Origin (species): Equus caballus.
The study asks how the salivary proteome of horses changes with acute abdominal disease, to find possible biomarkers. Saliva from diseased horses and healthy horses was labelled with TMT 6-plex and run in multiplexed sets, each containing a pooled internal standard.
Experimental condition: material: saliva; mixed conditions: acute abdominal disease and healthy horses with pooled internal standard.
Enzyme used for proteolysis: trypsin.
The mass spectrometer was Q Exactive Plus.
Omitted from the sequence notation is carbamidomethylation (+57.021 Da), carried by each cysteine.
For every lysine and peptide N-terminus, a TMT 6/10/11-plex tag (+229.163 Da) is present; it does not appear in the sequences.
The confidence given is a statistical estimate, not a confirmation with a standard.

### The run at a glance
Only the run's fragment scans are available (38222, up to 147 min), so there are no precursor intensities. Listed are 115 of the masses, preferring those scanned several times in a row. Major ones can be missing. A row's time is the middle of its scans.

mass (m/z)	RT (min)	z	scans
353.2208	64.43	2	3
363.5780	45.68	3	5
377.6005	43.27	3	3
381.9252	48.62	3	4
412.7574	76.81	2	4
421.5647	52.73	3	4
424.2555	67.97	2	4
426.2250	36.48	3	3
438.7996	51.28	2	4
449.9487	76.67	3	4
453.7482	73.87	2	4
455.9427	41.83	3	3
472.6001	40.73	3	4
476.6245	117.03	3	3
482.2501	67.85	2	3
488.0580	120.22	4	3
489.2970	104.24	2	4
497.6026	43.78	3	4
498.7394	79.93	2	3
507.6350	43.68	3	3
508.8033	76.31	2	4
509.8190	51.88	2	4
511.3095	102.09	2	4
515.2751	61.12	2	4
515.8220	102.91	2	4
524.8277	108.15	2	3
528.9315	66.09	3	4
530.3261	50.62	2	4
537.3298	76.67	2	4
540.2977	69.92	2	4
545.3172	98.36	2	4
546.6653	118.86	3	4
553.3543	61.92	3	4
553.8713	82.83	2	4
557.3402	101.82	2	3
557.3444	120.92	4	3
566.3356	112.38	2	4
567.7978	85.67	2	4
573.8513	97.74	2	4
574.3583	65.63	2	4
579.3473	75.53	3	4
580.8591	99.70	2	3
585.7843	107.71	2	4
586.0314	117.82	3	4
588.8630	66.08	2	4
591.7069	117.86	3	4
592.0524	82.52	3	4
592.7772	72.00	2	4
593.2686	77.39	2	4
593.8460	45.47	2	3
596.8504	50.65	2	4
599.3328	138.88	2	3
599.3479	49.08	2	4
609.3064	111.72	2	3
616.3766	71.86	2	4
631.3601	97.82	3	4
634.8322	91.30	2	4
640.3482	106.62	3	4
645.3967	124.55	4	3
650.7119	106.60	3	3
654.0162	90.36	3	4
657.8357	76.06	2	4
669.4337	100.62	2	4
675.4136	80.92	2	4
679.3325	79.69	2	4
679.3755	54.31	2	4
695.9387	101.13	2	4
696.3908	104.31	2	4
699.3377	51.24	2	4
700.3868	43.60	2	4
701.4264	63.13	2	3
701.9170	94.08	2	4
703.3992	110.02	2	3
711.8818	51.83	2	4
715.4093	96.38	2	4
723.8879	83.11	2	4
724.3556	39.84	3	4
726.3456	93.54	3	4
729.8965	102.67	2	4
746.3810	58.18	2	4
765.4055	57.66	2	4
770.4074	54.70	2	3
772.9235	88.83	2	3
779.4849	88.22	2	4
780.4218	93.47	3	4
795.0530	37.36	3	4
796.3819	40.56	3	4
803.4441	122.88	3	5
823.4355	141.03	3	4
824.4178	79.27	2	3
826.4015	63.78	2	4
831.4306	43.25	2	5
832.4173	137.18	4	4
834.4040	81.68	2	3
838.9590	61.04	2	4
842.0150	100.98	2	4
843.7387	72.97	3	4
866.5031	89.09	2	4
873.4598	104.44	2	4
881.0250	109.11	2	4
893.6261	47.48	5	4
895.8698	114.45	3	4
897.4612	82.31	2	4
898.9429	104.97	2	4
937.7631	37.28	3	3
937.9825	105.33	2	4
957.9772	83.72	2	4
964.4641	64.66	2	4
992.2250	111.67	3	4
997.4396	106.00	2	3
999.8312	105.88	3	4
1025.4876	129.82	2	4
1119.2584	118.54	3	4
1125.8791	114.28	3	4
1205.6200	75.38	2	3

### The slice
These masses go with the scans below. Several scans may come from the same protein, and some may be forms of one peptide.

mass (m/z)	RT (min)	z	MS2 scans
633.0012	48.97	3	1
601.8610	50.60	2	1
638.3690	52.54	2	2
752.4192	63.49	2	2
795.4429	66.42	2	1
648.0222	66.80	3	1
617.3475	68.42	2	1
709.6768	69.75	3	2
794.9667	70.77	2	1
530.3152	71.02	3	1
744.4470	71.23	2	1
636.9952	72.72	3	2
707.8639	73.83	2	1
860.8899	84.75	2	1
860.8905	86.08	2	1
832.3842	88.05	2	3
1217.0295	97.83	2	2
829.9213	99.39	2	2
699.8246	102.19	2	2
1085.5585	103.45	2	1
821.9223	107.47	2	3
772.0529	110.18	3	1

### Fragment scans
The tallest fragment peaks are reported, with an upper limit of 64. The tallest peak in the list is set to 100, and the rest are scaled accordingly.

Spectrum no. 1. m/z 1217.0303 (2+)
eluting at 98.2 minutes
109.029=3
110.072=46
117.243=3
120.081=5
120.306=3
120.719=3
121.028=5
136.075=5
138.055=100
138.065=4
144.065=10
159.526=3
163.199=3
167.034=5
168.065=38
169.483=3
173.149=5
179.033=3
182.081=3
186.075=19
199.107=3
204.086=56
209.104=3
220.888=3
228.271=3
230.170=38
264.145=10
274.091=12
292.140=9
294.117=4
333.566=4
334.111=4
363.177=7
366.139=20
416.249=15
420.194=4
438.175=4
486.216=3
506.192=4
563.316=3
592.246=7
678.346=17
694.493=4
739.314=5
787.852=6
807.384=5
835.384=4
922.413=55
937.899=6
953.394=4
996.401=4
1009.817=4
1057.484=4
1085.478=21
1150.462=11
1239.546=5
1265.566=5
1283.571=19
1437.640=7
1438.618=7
Candidate peptides: {"WFDEDYPTPGHAGGDFETY": "99%"}
Peak labels:
| m/z | ion |
|---|---|
| 110.072 | immonium H |
| 120.081 | immonium F |
| 136.075 | immonium Y |
| 182.081 | y1 |
| 230.170 | whole tag |
| 292.140 | internal-PGH |
| 363.177 | internal-PGHA |
| 416.249 | b1 |
| 420.194 | internal-PGHAG |
| 563.316 | b2 |
| 678.346 | b3 |
| 787.852 | b11 2+ |
| 807.384 | b4 |
| 922.413 | b5 |
| 937.899 | b15 2+ |
| 996.401 | y9 |
| 1057.484 | a6 |
| 1085.478 | b6 |
| 1150.462 | y11 |
| 1265.566 | b8-H2O |
| 1283.571 | b8 |
| 1437.640 | b10 |

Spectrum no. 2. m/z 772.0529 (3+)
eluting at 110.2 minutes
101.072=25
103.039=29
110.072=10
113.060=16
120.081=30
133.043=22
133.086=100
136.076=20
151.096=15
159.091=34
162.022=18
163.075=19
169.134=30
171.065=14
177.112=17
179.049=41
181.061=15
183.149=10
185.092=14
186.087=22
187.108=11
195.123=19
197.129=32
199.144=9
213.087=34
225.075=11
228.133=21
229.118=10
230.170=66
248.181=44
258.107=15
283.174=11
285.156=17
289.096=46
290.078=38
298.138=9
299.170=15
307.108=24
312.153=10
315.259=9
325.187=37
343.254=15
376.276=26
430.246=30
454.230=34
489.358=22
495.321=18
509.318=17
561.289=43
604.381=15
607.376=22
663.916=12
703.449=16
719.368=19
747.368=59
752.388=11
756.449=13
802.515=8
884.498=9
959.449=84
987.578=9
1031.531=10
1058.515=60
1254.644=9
Candidate peptides: {"AEMWPDVPVQELGQVVQC": "90%"}
Peak labels:
| m/z | ion |
|---|---|
| 101.072 | immonium Q |
| 133.043 | immonium C(cam) |
| 159.091 | immonium W |
| 179.049 | y1 |
| 230.170 | whole tag |
| 285.156 | internal-GQV |
| 289.096 | y2-H2O |
| 290.078 | y2-NH3 |
| 299.170 | internal-LGQ |
| 307.108 | y2 |
| 312.153 | internal-PDV |
| 325.187 | internal-PVQ |
| 430.246 | b2 |
| 454.230 | internal-PVQE |
| 561.289 | b3 |
| 747.368 | b4 |
| 959.449 | b6 |
| 1058.515 | b7 |
| 1254.644 | b9 |

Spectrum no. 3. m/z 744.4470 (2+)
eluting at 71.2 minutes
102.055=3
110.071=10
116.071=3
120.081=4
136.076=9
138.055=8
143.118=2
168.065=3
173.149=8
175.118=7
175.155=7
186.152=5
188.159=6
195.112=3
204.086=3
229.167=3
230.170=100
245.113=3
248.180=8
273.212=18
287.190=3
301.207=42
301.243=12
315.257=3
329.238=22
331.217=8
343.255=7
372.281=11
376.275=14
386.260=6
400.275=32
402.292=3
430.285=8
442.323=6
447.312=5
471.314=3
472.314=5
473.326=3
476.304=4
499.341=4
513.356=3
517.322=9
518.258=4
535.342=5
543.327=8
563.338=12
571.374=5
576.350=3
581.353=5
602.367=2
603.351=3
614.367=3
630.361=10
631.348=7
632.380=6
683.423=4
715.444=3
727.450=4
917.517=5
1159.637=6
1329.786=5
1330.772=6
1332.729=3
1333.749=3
Candidate peptides: {"VLEGGNLEAK": "99%"}
Peak labels:
| m/z | ion |
|---|---|
| 102.055 | immonium E |
| 230.170 | whole tag |
| 301.243 | a1 |
| 329.238 | b1 |
| 376.275 | y1 |
| 430.285 | y2-NH3 |
| 442.323 | b2 |
| 447.312 | y2 |
| 571.374 | b3 |
| 576.350 | y3 |
| 917.517 | y7 |
| 1159.637 | y9 |

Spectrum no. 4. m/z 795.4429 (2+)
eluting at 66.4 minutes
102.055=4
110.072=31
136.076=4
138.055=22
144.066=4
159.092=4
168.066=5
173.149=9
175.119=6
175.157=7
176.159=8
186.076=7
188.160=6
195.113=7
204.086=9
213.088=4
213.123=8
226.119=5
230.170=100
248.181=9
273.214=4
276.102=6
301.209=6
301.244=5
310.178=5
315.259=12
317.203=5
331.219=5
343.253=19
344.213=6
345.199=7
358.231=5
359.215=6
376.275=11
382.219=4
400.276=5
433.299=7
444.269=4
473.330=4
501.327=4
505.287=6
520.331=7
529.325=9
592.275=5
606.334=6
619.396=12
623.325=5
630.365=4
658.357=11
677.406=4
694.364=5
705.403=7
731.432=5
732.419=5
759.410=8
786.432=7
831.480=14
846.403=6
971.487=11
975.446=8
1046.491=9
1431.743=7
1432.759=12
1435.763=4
Candidate peptides: {"LGEETPDVSGK": "99%"}
Peak labels:
| m/z | ion |
|---|---|
| 102.055 | immonium E |
| 230.170 | whole tag |
| 315.259 | a1 |
| 343.253 | b1 |
| 376.275 | y1 |
| 400.276 | b2 |
| 433.299 | y2 |
| 501.327 | a3 |
| 520.331 | y3 |
| 529.325 | b3 |
| 619.396 | y4 |
| 630.365 | a4 |
| 658.357 | b4 |
| 759.410 | b5 |
| 786.432 | parent-H2O 2+ |
| 831.480 | y6 |
| 971.487 | b7 |

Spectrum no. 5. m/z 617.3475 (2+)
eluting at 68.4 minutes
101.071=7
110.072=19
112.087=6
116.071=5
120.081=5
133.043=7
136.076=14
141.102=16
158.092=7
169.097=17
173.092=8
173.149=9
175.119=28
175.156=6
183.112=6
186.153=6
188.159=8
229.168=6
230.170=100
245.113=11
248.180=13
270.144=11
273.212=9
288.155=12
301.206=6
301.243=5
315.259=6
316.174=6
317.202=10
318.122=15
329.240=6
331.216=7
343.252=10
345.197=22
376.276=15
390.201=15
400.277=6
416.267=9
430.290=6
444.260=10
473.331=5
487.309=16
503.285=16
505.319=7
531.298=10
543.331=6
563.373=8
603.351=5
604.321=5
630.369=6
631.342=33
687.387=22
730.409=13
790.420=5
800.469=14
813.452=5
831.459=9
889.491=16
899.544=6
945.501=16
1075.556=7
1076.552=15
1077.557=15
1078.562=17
Candidate peptides: {"DVSVGLVCR": "99%"}
Peak labels:
| m/z | ion |
|---|---|
| 112.087 | immonium R-NH3 |
| 133.043 | immonium C(cam) |
| 158.092 | y1-NH3 |
| 175.119 | y1 |
| 230.170 | whole tag |
| 317.202 | a1 |
| 318.122 | y2-NH3 |
| 345.197 | b1 |
| 416.267 | a2 |
| 444.260 | b2 |
| 531.298 | b3 |
| 604.321 | y5 |
| 630.369 | b4 |
| 687.387 | b5 |
| 790.420 | y7 |
| 800.469 | b6 |
| 889.491 | y8 |
| 899.544 | b7 |

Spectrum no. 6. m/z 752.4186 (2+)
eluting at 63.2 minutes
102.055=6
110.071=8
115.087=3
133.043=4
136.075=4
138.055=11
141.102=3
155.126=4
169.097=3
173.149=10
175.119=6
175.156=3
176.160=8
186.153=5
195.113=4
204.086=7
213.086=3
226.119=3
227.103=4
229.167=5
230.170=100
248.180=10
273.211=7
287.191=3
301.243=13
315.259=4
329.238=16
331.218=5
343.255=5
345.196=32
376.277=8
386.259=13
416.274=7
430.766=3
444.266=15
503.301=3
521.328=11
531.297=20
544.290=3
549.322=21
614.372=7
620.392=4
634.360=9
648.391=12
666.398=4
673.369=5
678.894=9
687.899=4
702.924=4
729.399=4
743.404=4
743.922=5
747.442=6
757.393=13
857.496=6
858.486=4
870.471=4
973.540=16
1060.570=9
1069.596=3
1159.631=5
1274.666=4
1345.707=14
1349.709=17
Candidate peptides: {"DVSVGLVCRNR": "35%"}
Peak labels:
| m/z | ion |
|---|---|
| 133.043 | immonium C(cam) |
| 175.119 | y1 |
| 230.170 | whole tag |
| 345.196 | b1 |
| 416.274 | a2 |
| 444.266 | b2 |
| 503.301 | a3 |
| 531.297 | b3 |
| 743.404 | parent-H2O 2+ |
| 973.540 | y8 |
| 1060.570 | y9 |
| 1159.631 | y10 |

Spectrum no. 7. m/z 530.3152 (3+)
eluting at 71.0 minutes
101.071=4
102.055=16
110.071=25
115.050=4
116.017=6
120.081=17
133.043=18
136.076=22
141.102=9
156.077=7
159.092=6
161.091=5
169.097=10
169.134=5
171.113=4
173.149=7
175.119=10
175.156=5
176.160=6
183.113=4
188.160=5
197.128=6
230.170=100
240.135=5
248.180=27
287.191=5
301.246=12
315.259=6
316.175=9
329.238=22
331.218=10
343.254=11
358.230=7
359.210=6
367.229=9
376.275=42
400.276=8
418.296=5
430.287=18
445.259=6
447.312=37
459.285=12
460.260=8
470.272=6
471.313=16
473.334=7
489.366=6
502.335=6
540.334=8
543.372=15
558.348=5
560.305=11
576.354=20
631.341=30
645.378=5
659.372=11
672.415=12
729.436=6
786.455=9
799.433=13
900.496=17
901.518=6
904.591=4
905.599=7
Relative to scan 3, this peptide measures about 101.04 Da heavier. The peaks in common include scan 3's y1, y2 and y3. Shifted by that mass: that scan's b1 to 430.287 (b2 here), b2 to 543.372 (b3 here), b3 to 672.415 (b4 here).
Candidate peptides: {"TVLEGGNLEAK": "99%"}
Peak labels:
| m/z | ion |
|---|---|
| 102.055 | immonium E |
| 230.170 | whole tag |
| 331.218 | b1 |
| 376.275 | y1 |
| 430.287 | b2 |
| 447.312 | y2 |
| 543.372 | b3 |
| 558.348 | y3-H2O |
| 576.354 | y3 |
| 672.415 | b4 |
| 729.436 | b5 |
| 786.455 | b6 |
| 900.496 | b7 |

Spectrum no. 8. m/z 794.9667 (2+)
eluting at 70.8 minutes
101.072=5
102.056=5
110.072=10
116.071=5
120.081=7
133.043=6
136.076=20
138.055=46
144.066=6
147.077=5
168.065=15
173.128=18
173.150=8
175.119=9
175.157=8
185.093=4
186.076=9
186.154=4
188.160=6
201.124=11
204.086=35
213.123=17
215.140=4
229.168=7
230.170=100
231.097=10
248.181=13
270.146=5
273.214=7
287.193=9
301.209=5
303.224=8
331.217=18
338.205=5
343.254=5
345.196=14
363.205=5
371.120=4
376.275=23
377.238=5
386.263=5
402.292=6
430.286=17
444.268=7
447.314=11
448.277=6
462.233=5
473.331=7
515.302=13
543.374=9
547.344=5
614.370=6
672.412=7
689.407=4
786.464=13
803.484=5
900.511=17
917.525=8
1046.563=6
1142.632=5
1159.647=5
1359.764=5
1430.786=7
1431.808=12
Same neutral mass as scan 7, in a different charge state and at about the same time. Recurring here: that scan's b1, b2, b3, b4, b6, b7, y1 and y2.
Candidate peptides: {"TVLEGGNLEAK": "99%"}
Peak labels:
| m/z | ion |
|---|---|
| 102.056 | immonium E |
| 230.170 | whole tag |
| 303.224 | a1 |
| 331.217 | b1 |
| 376.275 | y1 |
| 402.292 | a2 |
| 430.286 | b2 |
| 447.314 | y2 |
| 543.374 | b3 |
| 672.412 | b4 |
| 786.464 | b6 |
| 803.484 | y5 |
| 900.511 | b7 |
| 917.525 | y7 |
| 1046.563 | y8 |
| 1142.632 | b9 |
| 1159.647 | y9 |

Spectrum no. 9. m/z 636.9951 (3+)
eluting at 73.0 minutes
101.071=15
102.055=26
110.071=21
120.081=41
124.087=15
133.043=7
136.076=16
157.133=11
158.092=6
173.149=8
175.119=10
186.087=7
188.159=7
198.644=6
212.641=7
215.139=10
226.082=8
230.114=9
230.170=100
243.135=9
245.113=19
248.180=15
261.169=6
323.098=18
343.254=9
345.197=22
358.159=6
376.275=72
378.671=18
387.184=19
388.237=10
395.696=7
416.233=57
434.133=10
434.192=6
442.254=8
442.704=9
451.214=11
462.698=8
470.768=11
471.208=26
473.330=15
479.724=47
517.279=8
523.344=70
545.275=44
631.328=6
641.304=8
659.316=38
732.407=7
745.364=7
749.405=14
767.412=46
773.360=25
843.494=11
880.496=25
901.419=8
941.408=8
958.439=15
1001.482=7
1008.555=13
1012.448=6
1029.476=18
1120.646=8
Candidate peptides: {"DAENNQGALEDFK": "99%"}
Peak labels:
| m/z | ion |
|---|---|
| 101.071 | immonium Q |
| 102.055 | immonium E |
| 120.081 | immonium F |
| 158.092 | internal-QG-CO |
| 186.087 | internal-QG |
| 215.139 | internal-LE-CO |
| 230.170 | whole tag |
| 243.135 | internal-LE |
| 345.197 | b1 |
| 358.159 | internal-LED |
| 376.275 | y1 |
| 388.237 | a2 |
| 416.233 | b2 |
| 517.279 | a3 |
| 523.344 | y2 |
| 545.275 | b3 |
| 631.328 | a4 |
| 641.304 | b4-H2O |
| 659.316 | b4 |
| 745.364 | a5 |
| 749.405 | y4-H2O |
| 767.412 | y4 |
| 773.360 | b5 |
| 880.496 | y5 |
| 901.419 | b6 |
| 941.408 | b7-NH3 |
| 958.439 | b7 |
| 1001.482 | a8 |
| 1008.555 | y7 |
| 1012.448 | b8-NH3 |
| 1029.476 | b8 |

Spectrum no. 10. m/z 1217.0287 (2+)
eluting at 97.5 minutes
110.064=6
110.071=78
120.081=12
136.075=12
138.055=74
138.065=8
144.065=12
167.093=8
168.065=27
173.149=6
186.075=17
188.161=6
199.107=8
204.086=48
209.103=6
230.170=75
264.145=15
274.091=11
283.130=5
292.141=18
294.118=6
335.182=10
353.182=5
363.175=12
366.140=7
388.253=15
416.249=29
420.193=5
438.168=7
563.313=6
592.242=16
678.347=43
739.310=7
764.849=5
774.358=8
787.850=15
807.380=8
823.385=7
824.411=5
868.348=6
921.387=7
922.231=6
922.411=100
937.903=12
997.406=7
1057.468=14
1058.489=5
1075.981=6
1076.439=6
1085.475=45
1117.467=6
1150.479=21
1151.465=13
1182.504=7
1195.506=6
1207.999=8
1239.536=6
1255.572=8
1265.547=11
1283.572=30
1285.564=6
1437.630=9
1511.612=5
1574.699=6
The same precursor as scan 1. Recurring here: scan 1's b4, b5, b6, b8, b10, b11 2+, b15 2+ and y11.
Candidate peptides: {"WFDEDYPTPGHAGGDFETY": "99%"}
Peak labels:
| m/z | ion |
|---|---|
| 110.071 | immonium H |
| 120.081 | immonium F |
| 136.075 | immonium Y |
| 199.107 | internal-PT |
| 209.103 | internal-HA |
| 230.170 | whole tag |
| 283.130 | y2 |
| 292.141 | internal-PGH |
| 353.182 | internal-PTPG |
| 363.175 | internal-PGHA |
| 388.253 | a1 |
| 416.249 | b1 |
| 563.313 | b2 |
| 678.347 | b3 |
| 787.850 | b11 2+ |
| 807.380 | b4 |
| 823.385 | b12 2+ |
| 922.411 | b5 |
| 937.903 | b15 2+ |
| 1075.981 | b17 2+ |
| 1085.475 | b6 |
| 1117.467 | b18-H2O 2+ |
| 1150.479 | y11 |
| 1255.572 | a8 |
| 1265.547 | b8-H2O |
| 1283.572 | b8 |
| 1437.630 | b10 |
| 1574.699 | b11 |

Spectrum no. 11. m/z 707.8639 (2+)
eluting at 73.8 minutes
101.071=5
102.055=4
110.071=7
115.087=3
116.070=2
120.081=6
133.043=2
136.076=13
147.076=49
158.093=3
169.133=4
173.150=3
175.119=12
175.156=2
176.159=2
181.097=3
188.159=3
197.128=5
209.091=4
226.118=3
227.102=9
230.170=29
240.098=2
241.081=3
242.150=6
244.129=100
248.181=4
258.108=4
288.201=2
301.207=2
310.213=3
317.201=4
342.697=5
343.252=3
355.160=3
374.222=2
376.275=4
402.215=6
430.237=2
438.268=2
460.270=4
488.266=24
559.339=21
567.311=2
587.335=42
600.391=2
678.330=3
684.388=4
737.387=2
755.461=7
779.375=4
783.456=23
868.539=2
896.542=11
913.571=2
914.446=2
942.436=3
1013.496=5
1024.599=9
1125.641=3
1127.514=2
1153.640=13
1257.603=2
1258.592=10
Candidate peptides: {"GDFETYANIR": "85%"}
Peak labels:
| m/z | ion |
|---|---|
| 102.055 | immonium E |
| 120.081 | immonium F |
| 136.076 | immonium Y |
| 158.093 | y1-NH3 |
| 175.119 | y1 |
| 230.170 | whole tag |
| 288.201 | y2 |
| 374.222 | a2 |
| 402.215 | b2 |
| 678.330 | b4 |
| 737.387 | y6 |
| 779.375 | b5 |
| 914.446 | a6 |
| 942.436 | b6 |
| 1013.496 | b7 |
| 1127.514 | b8 |

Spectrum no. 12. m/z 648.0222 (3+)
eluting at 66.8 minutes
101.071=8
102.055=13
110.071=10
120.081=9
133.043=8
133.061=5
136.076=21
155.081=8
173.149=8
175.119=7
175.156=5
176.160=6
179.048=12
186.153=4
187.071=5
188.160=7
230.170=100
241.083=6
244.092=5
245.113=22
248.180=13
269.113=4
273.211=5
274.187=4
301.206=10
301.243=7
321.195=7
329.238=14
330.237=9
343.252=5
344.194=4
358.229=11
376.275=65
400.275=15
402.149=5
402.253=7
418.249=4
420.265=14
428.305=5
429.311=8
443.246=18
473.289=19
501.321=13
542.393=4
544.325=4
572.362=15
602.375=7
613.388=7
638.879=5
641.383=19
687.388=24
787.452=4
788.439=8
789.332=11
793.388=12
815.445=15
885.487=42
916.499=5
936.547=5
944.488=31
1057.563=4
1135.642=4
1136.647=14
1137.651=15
Candidate peptides: {"AVTADQEIPGEKPE": "99%"}
Peak labels:
| m/z | ion |
|---|---|
| 101.071 | immonium Q |
| 102.055 | immonium E |
| 230.170 | whole tag |
| 245.113 | y2 |
| 273.211 | a1 |
| 301.206 | b1 |
| 400.275 | b2 |
| 443.246 | y6 2+ |
| 501.321 | b3 |
| 544.325 | internal-GEK |
| 572.362 | b4 |
| 602.375 | y3 |
| 641.383 | internal-PGEK |
| 687.388 | b5 |
| 787.452 | a6 |
| 788.439 | y5 |
| 815.445 | b6 |
| 885.487 | y6 |
| 916.499 | a7 |
| 944.488 | b7 |
| 1057.563 | b8 |

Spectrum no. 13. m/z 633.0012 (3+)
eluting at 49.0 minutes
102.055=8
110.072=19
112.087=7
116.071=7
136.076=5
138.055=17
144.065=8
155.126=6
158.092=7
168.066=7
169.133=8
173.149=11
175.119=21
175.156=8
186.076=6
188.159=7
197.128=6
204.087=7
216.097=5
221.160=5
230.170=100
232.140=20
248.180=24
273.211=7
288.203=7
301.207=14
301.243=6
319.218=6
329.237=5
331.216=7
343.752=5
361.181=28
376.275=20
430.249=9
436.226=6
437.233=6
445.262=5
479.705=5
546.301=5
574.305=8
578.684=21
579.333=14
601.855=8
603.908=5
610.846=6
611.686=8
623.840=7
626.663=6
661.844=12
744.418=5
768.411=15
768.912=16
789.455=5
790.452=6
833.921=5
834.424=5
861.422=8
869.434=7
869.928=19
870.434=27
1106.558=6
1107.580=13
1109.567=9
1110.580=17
Candidate peptides: {"TNEPGKYTADEGR at M+1": "99%"}
Peak labels:
| m/z | ion |
|---|---|
| 102.055 | immonium E |
| 112.087 | immonium R-NH3 |
| 136.076 | immonium Y |
| 158.092 | y1-NH3 |
| 175.119 | y1 |
| 230.170 | whole tag |
| 232.140 | y2 |
| 331.216 | b1 |
| 361.181 | y3 |
| 445.262 | b2 |
| 546.301 | a3 |
| 574.305 | b3 |
| 626.663 | parent-H2O 3+ |
| 661.844 | y10 2+ |
| 768.411 | b10 2+ |
| 768.912 | b10 2+ isotope |

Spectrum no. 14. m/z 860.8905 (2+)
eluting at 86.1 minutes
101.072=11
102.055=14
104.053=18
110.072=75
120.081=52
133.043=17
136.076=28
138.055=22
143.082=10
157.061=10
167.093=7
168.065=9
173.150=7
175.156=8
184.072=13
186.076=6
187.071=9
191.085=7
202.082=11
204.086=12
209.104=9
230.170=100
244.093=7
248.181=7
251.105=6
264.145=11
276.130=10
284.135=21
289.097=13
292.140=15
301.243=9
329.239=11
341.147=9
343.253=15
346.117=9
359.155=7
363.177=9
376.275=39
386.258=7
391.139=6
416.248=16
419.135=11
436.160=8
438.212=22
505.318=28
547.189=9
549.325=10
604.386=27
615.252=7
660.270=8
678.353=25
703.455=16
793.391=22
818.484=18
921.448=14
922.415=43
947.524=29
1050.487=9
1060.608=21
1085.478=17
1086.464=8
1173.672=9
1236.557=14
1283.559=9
Against scan 10, this peptide measures about 712.28 Da lighter. Shared peaks include that scan's b1, b3, b5, b6 and b8. Moved by the same mass: that scan's y11 to 438.212 (y5 here).
Candidate peptides: {"WFDEDYPTPGHAG": "98%"}
Peak labels:
| m/z | ion |
|---|---|
| 102.055 | immonium E |
| 110.072 | immonium H |
| 120.081 | immonium F |
| 136.076 | immonium Y |
| 230.170 | whole tag |
| 284.135 | y3 |
| 292.140 | internal-PGH |
| 363.177 | internal-PGHA |
| 416.248 | b1 |
| 438.212 | y5 |
| 678.353 | b3 |
| 922.415 | b5 |
| 1085.478 | b6 |
| 1283.559 | b8 |

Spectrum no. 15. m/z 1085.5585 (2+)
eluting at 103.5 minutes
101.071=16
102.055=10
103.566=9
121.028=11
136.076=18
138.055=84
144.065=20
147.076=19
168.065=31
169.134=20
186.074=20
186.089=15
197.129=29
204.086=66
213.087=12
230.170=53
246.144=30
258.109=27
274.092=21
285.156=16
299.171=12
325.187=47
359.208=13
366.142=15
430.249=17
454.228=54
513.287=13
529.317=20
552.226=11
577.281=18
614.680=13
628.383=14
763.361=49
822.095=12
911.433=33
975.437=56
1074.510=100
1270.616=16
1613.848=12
Candidate peptides: {"AEM(ox)WPDVPVQELGQVVQ": "98%"}
Peak labels:
| m/z | ion |
|---|---|
| 101.071 | immonium Q |
| 102.055 | immonium E |
| 147.076 | y1 |
| 230.170 | whole tag |
| 246.144 | y2 |
| 285.156 | internal-GQV |
| 299.171 | internal-LGQ |
| 325.187 | internal-PVQ |
| 430.249 | b2 |
| 454.228 | internal-PVQE |
| 513.287 | b3-CH4SO |
| 577.281 | b3 |
| 763.361 | b4 |
| 975.437 | b6 |
| 1074.510 | b7 |
| 1270.616 | b9 |

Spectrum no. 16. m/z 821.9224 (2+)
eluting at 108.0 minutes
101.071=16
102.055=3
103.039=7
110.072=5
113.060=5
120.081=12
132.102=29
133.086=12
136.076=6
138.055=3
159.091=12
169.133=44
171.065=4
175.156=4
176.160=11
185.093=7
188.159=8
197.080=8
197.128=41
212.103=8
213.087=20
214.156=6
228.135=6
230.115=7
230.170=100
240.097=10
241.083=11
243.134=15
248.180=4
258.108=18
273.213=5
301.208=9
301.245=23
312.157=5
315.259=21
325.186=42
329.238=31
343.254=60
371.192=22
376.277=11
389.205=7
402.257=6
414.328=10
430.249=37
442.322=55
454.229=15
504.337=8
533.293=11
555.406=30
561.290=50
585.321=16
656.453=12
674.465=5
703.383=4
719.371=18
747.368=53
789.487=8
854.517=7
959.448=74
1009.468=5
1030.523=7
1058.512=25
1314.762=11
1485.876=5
Against scan 2, this peptide measures about 671.31 Da lighter. Shared peaks include scan 2's b2, b3, b4, b6 and b7.
Candidate peptides: {"AEMWPDVPVQEL": "99%"}
Peak labels:
| m/z | ion |
|---|---|
| 101.071 | immonium Q |
| 102.055 | immonium E |
| 132.102 | y1 |
| 159.091 | immonium W |
| 230.170 | whole tag |
| 243.134 | y2-H2O |
| 273.213 | a1 |
| 301.208 | b1 |
| 312.157 | internal-PDV |
| 325.186 | internal-PVQ |
| 371.192 | y3-H2O |
| 389.205 | y3 |
| 402.257 | a2 |
| 430.249 | b2 |
| 454.229 | internal-PVQE |
| 533.293 | a3 |
| 561.290 | b3 |
| 585.321 | y5 |
| 719.371 | a4 |
| 747.368 | b4 |
| 959.448 | b6 |
| 1030.523 | a7 |
| 1058.512 | b7 |

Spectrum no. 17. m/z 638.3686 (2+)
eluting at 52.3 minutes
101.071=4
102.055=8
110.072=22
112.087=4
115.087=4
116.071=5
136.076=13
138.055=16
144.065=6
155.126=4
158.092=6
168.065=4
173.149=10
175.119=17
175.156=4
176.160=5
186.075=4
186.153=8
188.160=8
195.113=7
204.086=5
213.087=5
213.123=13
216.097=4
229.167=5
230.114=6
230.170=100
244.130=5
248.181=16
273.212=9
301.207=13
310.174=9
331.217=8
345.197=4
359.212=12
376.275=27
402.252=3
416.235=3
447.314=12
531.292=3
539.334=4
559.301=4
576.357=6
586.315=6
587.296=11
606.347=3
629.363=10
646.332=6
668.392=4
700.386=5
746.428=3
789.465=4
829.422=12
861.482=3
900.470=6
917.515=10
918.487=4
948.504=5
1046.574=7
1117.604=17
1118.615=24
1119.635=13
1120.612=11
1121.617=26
Relative to scan 3, this peptide measures about 212.16 Da lighter. Shared peaks include that scan's y1, y2, y3 and y7. Moved by the same mass: scan 3's b3 to 359.212 (b1 here).
Candidate peptides: {"EGGNLEAK": "99%"}
Peak labels:
| m/z | ion |
|---|---|
| 102.055 | immonium E |
| 230.170 | whole tag |
| 331.217 | a1 |
| 359.212 | b1 |
| 376.275 | y1 |
| 402.252 | y5 2+ |
| 416.235 | b2 |
| 447.314 | y2 |
| 559.301 | a4 |
| 576.357 | y3 |
| 587.296 | b4 |
| 629.363 | parent-H2O 2+ |
| 700.386 | b5 |
| 829.422 | b6 |
| 900.470 | b7 |
| 917.515 | y7 |

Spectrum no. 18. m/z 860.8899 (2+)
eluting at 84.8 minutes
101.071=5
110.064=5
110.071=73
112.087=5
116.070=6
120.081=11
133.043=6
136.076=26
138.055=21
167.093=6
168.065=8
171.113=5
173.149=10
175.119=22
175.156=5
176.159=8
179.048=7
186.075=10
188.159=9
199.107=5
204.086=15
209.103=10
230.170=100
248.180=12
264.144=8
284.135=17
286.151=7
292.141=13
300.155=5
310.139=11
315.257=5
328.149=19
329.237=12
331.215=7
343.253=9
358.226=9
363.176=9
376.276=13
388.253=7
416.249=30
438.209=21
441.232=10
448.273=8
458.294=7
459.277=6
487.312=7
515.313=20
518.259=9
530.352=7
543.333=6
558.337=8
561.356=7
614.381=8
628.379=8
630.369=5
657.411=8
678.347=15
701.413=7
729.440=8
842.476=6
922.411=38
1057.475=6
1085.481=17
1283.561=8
The same precursor as scan 14. Shared peaks include scan 14's b1, b3, b5, b6, b8, y3 and y5.
Candidate peptides: {"WFDEDYPTPGHAG": "90%"}
Peak labels:
| m/z | ion |
|---|---|
| 110.071 | immonium H |
| 120.081 | immonium F |
| 136.076 | immonium Y |
| 230.170 | whole tag |
| 284.135 | y3 |
| 292.141 | internal-PGH |
| 363.176 | internal-PGHA |
| 388.253 | a1 |
| 416.249 | b1 |
| 438.209 | y5 |
| 678.347 | b3 |
| 922.411 | b5 |
| 1057.475 | a6 |
| 1085.481 | b6 |
| 1283.561 | b8 |

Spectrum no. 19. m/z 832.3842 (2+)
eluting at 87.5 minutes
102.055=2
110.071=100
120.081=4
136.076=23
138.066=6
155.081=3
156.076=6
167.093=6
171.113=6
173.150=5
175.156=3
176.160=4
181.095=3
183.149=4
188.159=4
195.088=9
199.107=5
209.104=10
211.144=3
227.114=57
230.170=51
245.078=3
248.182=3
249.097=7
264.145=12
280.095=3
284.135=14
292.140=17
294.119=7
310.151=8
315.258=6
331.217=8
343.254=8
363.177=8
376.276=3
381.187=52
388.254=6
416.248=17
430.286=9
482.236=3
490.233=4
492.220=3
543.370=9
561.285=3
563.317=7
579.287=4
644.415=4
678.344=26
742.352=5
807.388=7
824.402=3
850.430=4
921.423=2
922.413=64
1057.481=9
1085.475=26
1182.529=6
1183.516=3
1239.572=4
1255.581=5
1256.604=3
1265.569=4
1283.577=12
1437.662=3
Compared with scan 18, this peptide measures about 57.01 Da lighter. Recurring here: scan 18's b1, b3, b5, b6 and b8. Shifted by that mass: scan 18's y5 to 381.187 (y4 here).
Candidate peptides: {"WFDEDYPTPGHA": "99%"}
Peak labels:
| m/z | ion |
|---|---|
| 102.055 | immonium E |
| 110.071 | immonium H |
| 120.081 | immonium F |
| 136.076 | immonium Y |
| 155.081 | internal-PG |
| 167.093 | internal-GH-CO |
| 171.113 | internal-PT-CO |
| 181.095 | internal-PT-H2O |
| 195.088 | internal-GH |
| 199.107 | internal-PT |
| 209.104 | y2-H2O |
| 227.114 | y2 |
| 230.170 | whole tag |
| 245.078 | internal-DE |
| 284.135 | y3 |
| 292.140 | internal-PGH |
| 363.177 | y4-H2O |
| 381.187 | y4 |
| 388.254 | a1 |
| 416.248 | b1 |
| 482.236 | y5 |
| 563.317 | b2 |
| 579.287 | y6 |
| 678.344 | b3 |
| 742.352 | y7 |
| 807.388 | b4 |
| 922.413 | b5 |
| 1057.481 | a6 |
| 1085.475 | b6 |
| 1182.529 | b7 |
| 1255.581 | a8 |
| 1265.569 | b8-H2O |
| 1283.577 | b8 |
| 1437.662 | b10 |

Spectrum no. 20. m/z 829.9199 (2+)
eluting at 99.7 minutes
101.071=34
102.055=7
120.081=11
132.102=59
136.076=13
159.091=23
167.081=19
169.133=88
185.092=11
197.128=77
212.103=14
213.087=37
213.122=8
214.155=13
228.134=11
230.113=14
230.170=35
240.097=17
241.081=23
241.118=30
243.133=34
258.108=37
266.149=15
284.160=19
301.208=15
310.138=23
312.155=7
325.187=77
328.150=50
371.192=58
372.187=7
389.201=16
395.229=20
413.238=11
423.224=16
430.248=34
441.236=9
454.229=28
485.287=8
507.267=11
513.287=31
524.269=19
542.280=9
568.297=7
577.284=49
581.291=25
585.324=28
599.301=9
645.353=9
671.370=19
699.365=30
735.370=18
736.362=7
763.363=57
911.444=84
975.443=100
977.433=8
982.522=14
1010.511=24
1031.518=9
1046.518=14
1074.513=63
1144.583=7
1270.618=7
Against scan 16, this peptide measures about 15.99 Da heavier. Recurring here: that scan's b1, b2, y1, y3 and y5. Shifted by that mass: that scan's b3 to 577.284, b4 to 763.363, b6 to 975.443, b7 to 1074.513.
Candidate peptides: {"AEM(ox)WPDVPVQEL": "99%"}
Peak labels:
| m/z | ion |
|---|---|
| 101.071 | immonium Q |
| 102.055 | immonium E |
| 132.102 | y1 |
| 159.091 | immonium W |
| 230.170 | whole tag |
| 243.133 | y2-H2O |
| 301.208 | b1 |
| 312.155 | internal-PDV |
| 325.187 | internal-PVQ |
| 371.192 | y3-H2O |
| 389.201 | y3 |
| 430.248 | b2 |
| 454.229 | internal-PVQE |
| 513.287 | b3-CH4SO |
| 568.297 | y5-NH3 |
| 577.284 | b3 |
| 585.324 | y5 |
| 699.365 | b4-CH4SO |
| 735.370 | a4 |
| 763.363 | b4 |
| 911.444 | b6-CH4SO |
| 975.443 | b6 |
| 1010.511 | b7-CH4SO |
| 1046.518 | a7 |
| 1074.513 | b7 |

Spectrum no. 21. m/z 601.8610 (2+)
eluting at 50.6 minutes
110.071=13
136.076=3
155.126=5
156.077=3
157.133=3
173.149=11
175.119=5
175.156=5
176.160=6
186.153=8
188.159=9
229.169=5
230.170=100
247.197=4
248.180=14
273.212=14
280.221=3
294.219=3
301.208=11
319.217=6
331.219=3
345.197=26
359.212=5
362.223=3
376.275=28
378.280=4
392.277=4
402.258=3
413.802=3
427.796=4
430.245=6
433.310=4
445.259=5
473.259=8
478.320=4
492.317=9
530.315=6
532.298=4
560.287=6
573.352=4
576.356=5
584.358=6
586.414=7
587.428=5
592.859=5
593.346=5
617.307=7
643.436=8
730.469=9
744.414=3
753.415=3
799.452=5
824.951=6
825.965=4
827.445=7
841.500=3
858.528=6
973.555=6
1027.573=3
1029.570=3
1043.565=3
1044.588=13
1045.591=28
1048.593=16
Candidate peptides: {"DQSGPIK": "95%"}
Peak labels:
| m/z | ion |
|---|---|
| 230.170 | whole tag |
| 345.197 | b1 |
| 376.275 | y1 |
| 445.259 | a2 |
| 473.259 | b2 |
| 532.298 | a3 |
| 560.287 | b3 |
| 586.414 | y3 |
| 592.859 | parent-H2O 2+ |
| 593.346 | parent-NH3 2+ |
| 617.307 | b4 |
| 643.436 | y4 |
| 730.469 | y5 |
| 799.452 | a6 |
| 827.445 | b6 |
| 841.500 | y6-NH3 |
| 858.528 | y6 |

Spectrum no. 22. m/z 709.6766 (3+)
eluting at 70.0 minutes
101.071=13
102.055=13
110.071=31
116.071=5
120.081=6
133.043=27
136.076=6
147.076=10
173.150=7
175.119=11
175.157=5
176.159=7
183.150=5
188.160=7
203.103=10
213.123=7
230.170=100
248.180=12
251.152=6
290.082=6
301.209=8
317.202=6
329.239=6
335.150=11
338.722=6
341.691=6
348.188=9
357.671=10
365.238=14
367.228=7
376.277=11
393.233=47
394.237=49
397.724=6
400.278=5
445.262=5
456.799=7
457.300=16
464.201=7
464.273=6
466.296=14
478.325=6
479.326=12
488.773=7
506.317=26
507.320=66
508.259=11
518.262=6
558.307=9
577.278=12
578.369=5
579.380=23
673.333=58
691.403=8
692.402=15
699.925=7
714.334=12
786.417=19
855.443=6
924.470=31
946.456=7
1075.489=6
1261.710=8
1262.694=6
Candidate peptides: {"AAGEDICEQPLHLECR": "99%"}
Peak labels:
| m/z | ion |
|---|---|
| 101.071 | immonium Q |
| 102.055 | immonium E |
| 110.071 | immonium H |
| 133.043 | immonium C(cam) |
| 175.119 | y1 |
| 230.170 | whole tag |
| 301.209 | b1 |
| 335.150 | y2 |
| 357.671 | y5 2+ |
| 518.262 | y8-NH3 2+ |
| 558.307 | b4 |
| 577.278 | y4 |
| 673.333 | b5 |
| 714.334 | y5 |
| 786.417 | b6 |
| 924.470 | y7 |
| 946.456 | b7 |
| 1075.489 | b8 |

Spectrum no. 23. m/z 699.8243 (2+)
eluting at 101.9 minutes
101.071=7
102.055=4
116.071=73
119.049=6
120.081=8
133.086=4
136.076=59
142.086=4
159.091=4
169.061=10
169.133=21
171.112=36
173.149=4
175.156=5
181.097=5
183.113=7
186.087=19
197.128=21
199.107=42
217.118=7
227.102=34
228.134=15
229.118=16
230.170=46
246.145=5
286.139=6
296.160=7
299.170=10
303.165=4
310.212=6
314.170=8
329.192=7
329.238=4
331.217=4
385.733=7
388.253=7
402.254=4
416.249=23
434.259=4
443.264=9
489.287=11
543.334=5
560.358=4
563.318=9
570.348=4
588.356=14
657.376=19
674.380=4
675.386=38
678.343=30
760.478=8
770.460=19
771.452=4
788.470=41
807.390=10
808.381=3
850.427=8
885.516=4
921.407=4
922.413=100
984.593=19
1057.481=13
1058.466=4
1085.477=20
Relative to scan 19, this peptide measures about 265.12 Da lighter. Shared peaks include scan 19's b1, b2, b3, b4, b5 and b6. Shifted by that mass: scan 19's y4 to 116.071 (y1 here), y5 to 217.118 (y2 here), y6 to 314.170 (y3 here).
Candidate peptides: {"WFDEDYPTP": "99%"}
Peak labels:
| m/z | ion |
|---|---|
| 102.055 | immonium E |
| 116.071 | y1 |
| 120.081 | immonium F |
| 136.076 | immonium Y |
| 159.091 | immonium W |
| 199.107 | y2-H2O |
| 217.118 | y2 |
| 230.170 | whole tag |
| 296.160 | y3-H2O |
| 314.170 | y3 |
| 388.253 | a1 |
| 416.249 | b1 |
| 563.318 | b2 |
| 678.343 | b3 |
| 807.390 | b4 |
| 922.413 | b5 |
| 1057.481 | a6 |
| 1085.477 | b6 |

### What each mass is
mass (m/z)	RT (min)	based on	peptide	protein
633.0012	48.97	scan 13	TNEPGKYTADEGR at M+1	LCN1
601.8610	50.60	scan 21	DQSGPIK	Mucin 5AC, oligomeric mucus/gel-forming (A0A9L0SP35)
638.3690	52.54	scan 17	EGGNLEAK	LCN1
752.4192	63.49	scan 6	DVSVGLVCRNR (only a guess)	Mucin 5AC, oligomeric mucus/gel-forming (A0A9L0SP35), if the peptide is right
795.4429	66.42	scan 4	LGEETPDVSGK	LCN1
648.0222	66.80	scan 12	AVTADQEIPGEKPE	LCN1
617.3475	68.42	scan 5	DVSVGLVCR	Mucin 5AC, oligomeric mucus/gel-forming (A0A9L0SP35)
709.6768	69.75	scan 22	AAGEDICEQPLHLECR	Mucin 5AC, oligomeric mucus/gel-forming (A0A9L0SP35)
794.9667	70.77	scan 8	TVLEGGNLEAK	LCN1
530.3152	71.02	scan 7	TVLEGGNLEAK	LCN1
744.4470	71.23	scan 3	VLEGGNLEAK	LCN1
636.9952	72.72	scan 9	DAENNQGALEDFK	LCN1
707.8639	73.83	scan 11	GDFETYANIR	Mucin 5AC, oligomeric mucus/gel-forming (A0A9L0SP35)
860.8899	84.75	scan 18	WFDEDYPTPGHAG	Mucin 5AC, oligomeric mucus/gel-forming (A0A9L0SP35)
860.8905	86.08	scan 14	WFDEDYPTPGHAG	Mucin 5AC, oligomeric mucus/gel-forming (A0A9L0SP35)
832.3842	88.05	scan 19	WFDEDYPTPGHA	Mucin 5AC, oligomeric mucus/gel-forming (A0A9L0SP35)
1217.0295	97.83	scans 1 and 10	WFDEDYPTPGHAGGDFETY	Mucin 5AC, oligomeric mucus/gel-forming (A0A9L0SP35)
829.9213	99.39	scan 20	AEM(ox)WPDVPVQEL	Mucin 5AC, oligomeric mucus/gel-forming (A0A9L0SP35)
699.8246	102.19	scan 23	WFDEDYPTP	Mucin 5AC, oligomeric mucus/gel-forming (A0A9L0SP35)
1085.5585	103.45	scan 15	AEM(ox)WPDVPVQELGQVVQ	Mucin 5AC, oligomeric mucus/gel-forming (A0A9L0SP35)
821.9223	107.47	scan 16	AEMWPDVPVQEL	Mucin 5AC, oligomeric mucus/gel-forming (A0A9L0SP35)
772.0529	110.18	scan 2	AEMWPDVPVQELGQVVQC	Mucin 5AC, oligomeric mucus/gel-forming (A0A9L0SP35)

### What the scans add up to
- Scans 1, 2, 5, 10, 11, 14, 15, 16, 18, 19, 20, 21, 22 and 23: 11 peptides of Mucin 5AC, oligomeric mucus/gel-forming (A0A9L0SP35). These scans cover residues 303-368 and 371-377 of its 1516 residues. Scan 6 may belong here too.
- Scans 3, 4, 7, 8, 9, 12, 13 and 17: 7 peptides of Lipocalin 1 (LCN1, A0A3Q2H6B9). These scans cover residues 24-34, 39-52, 60-70, 89-101 and 137-149 of its 176 residues.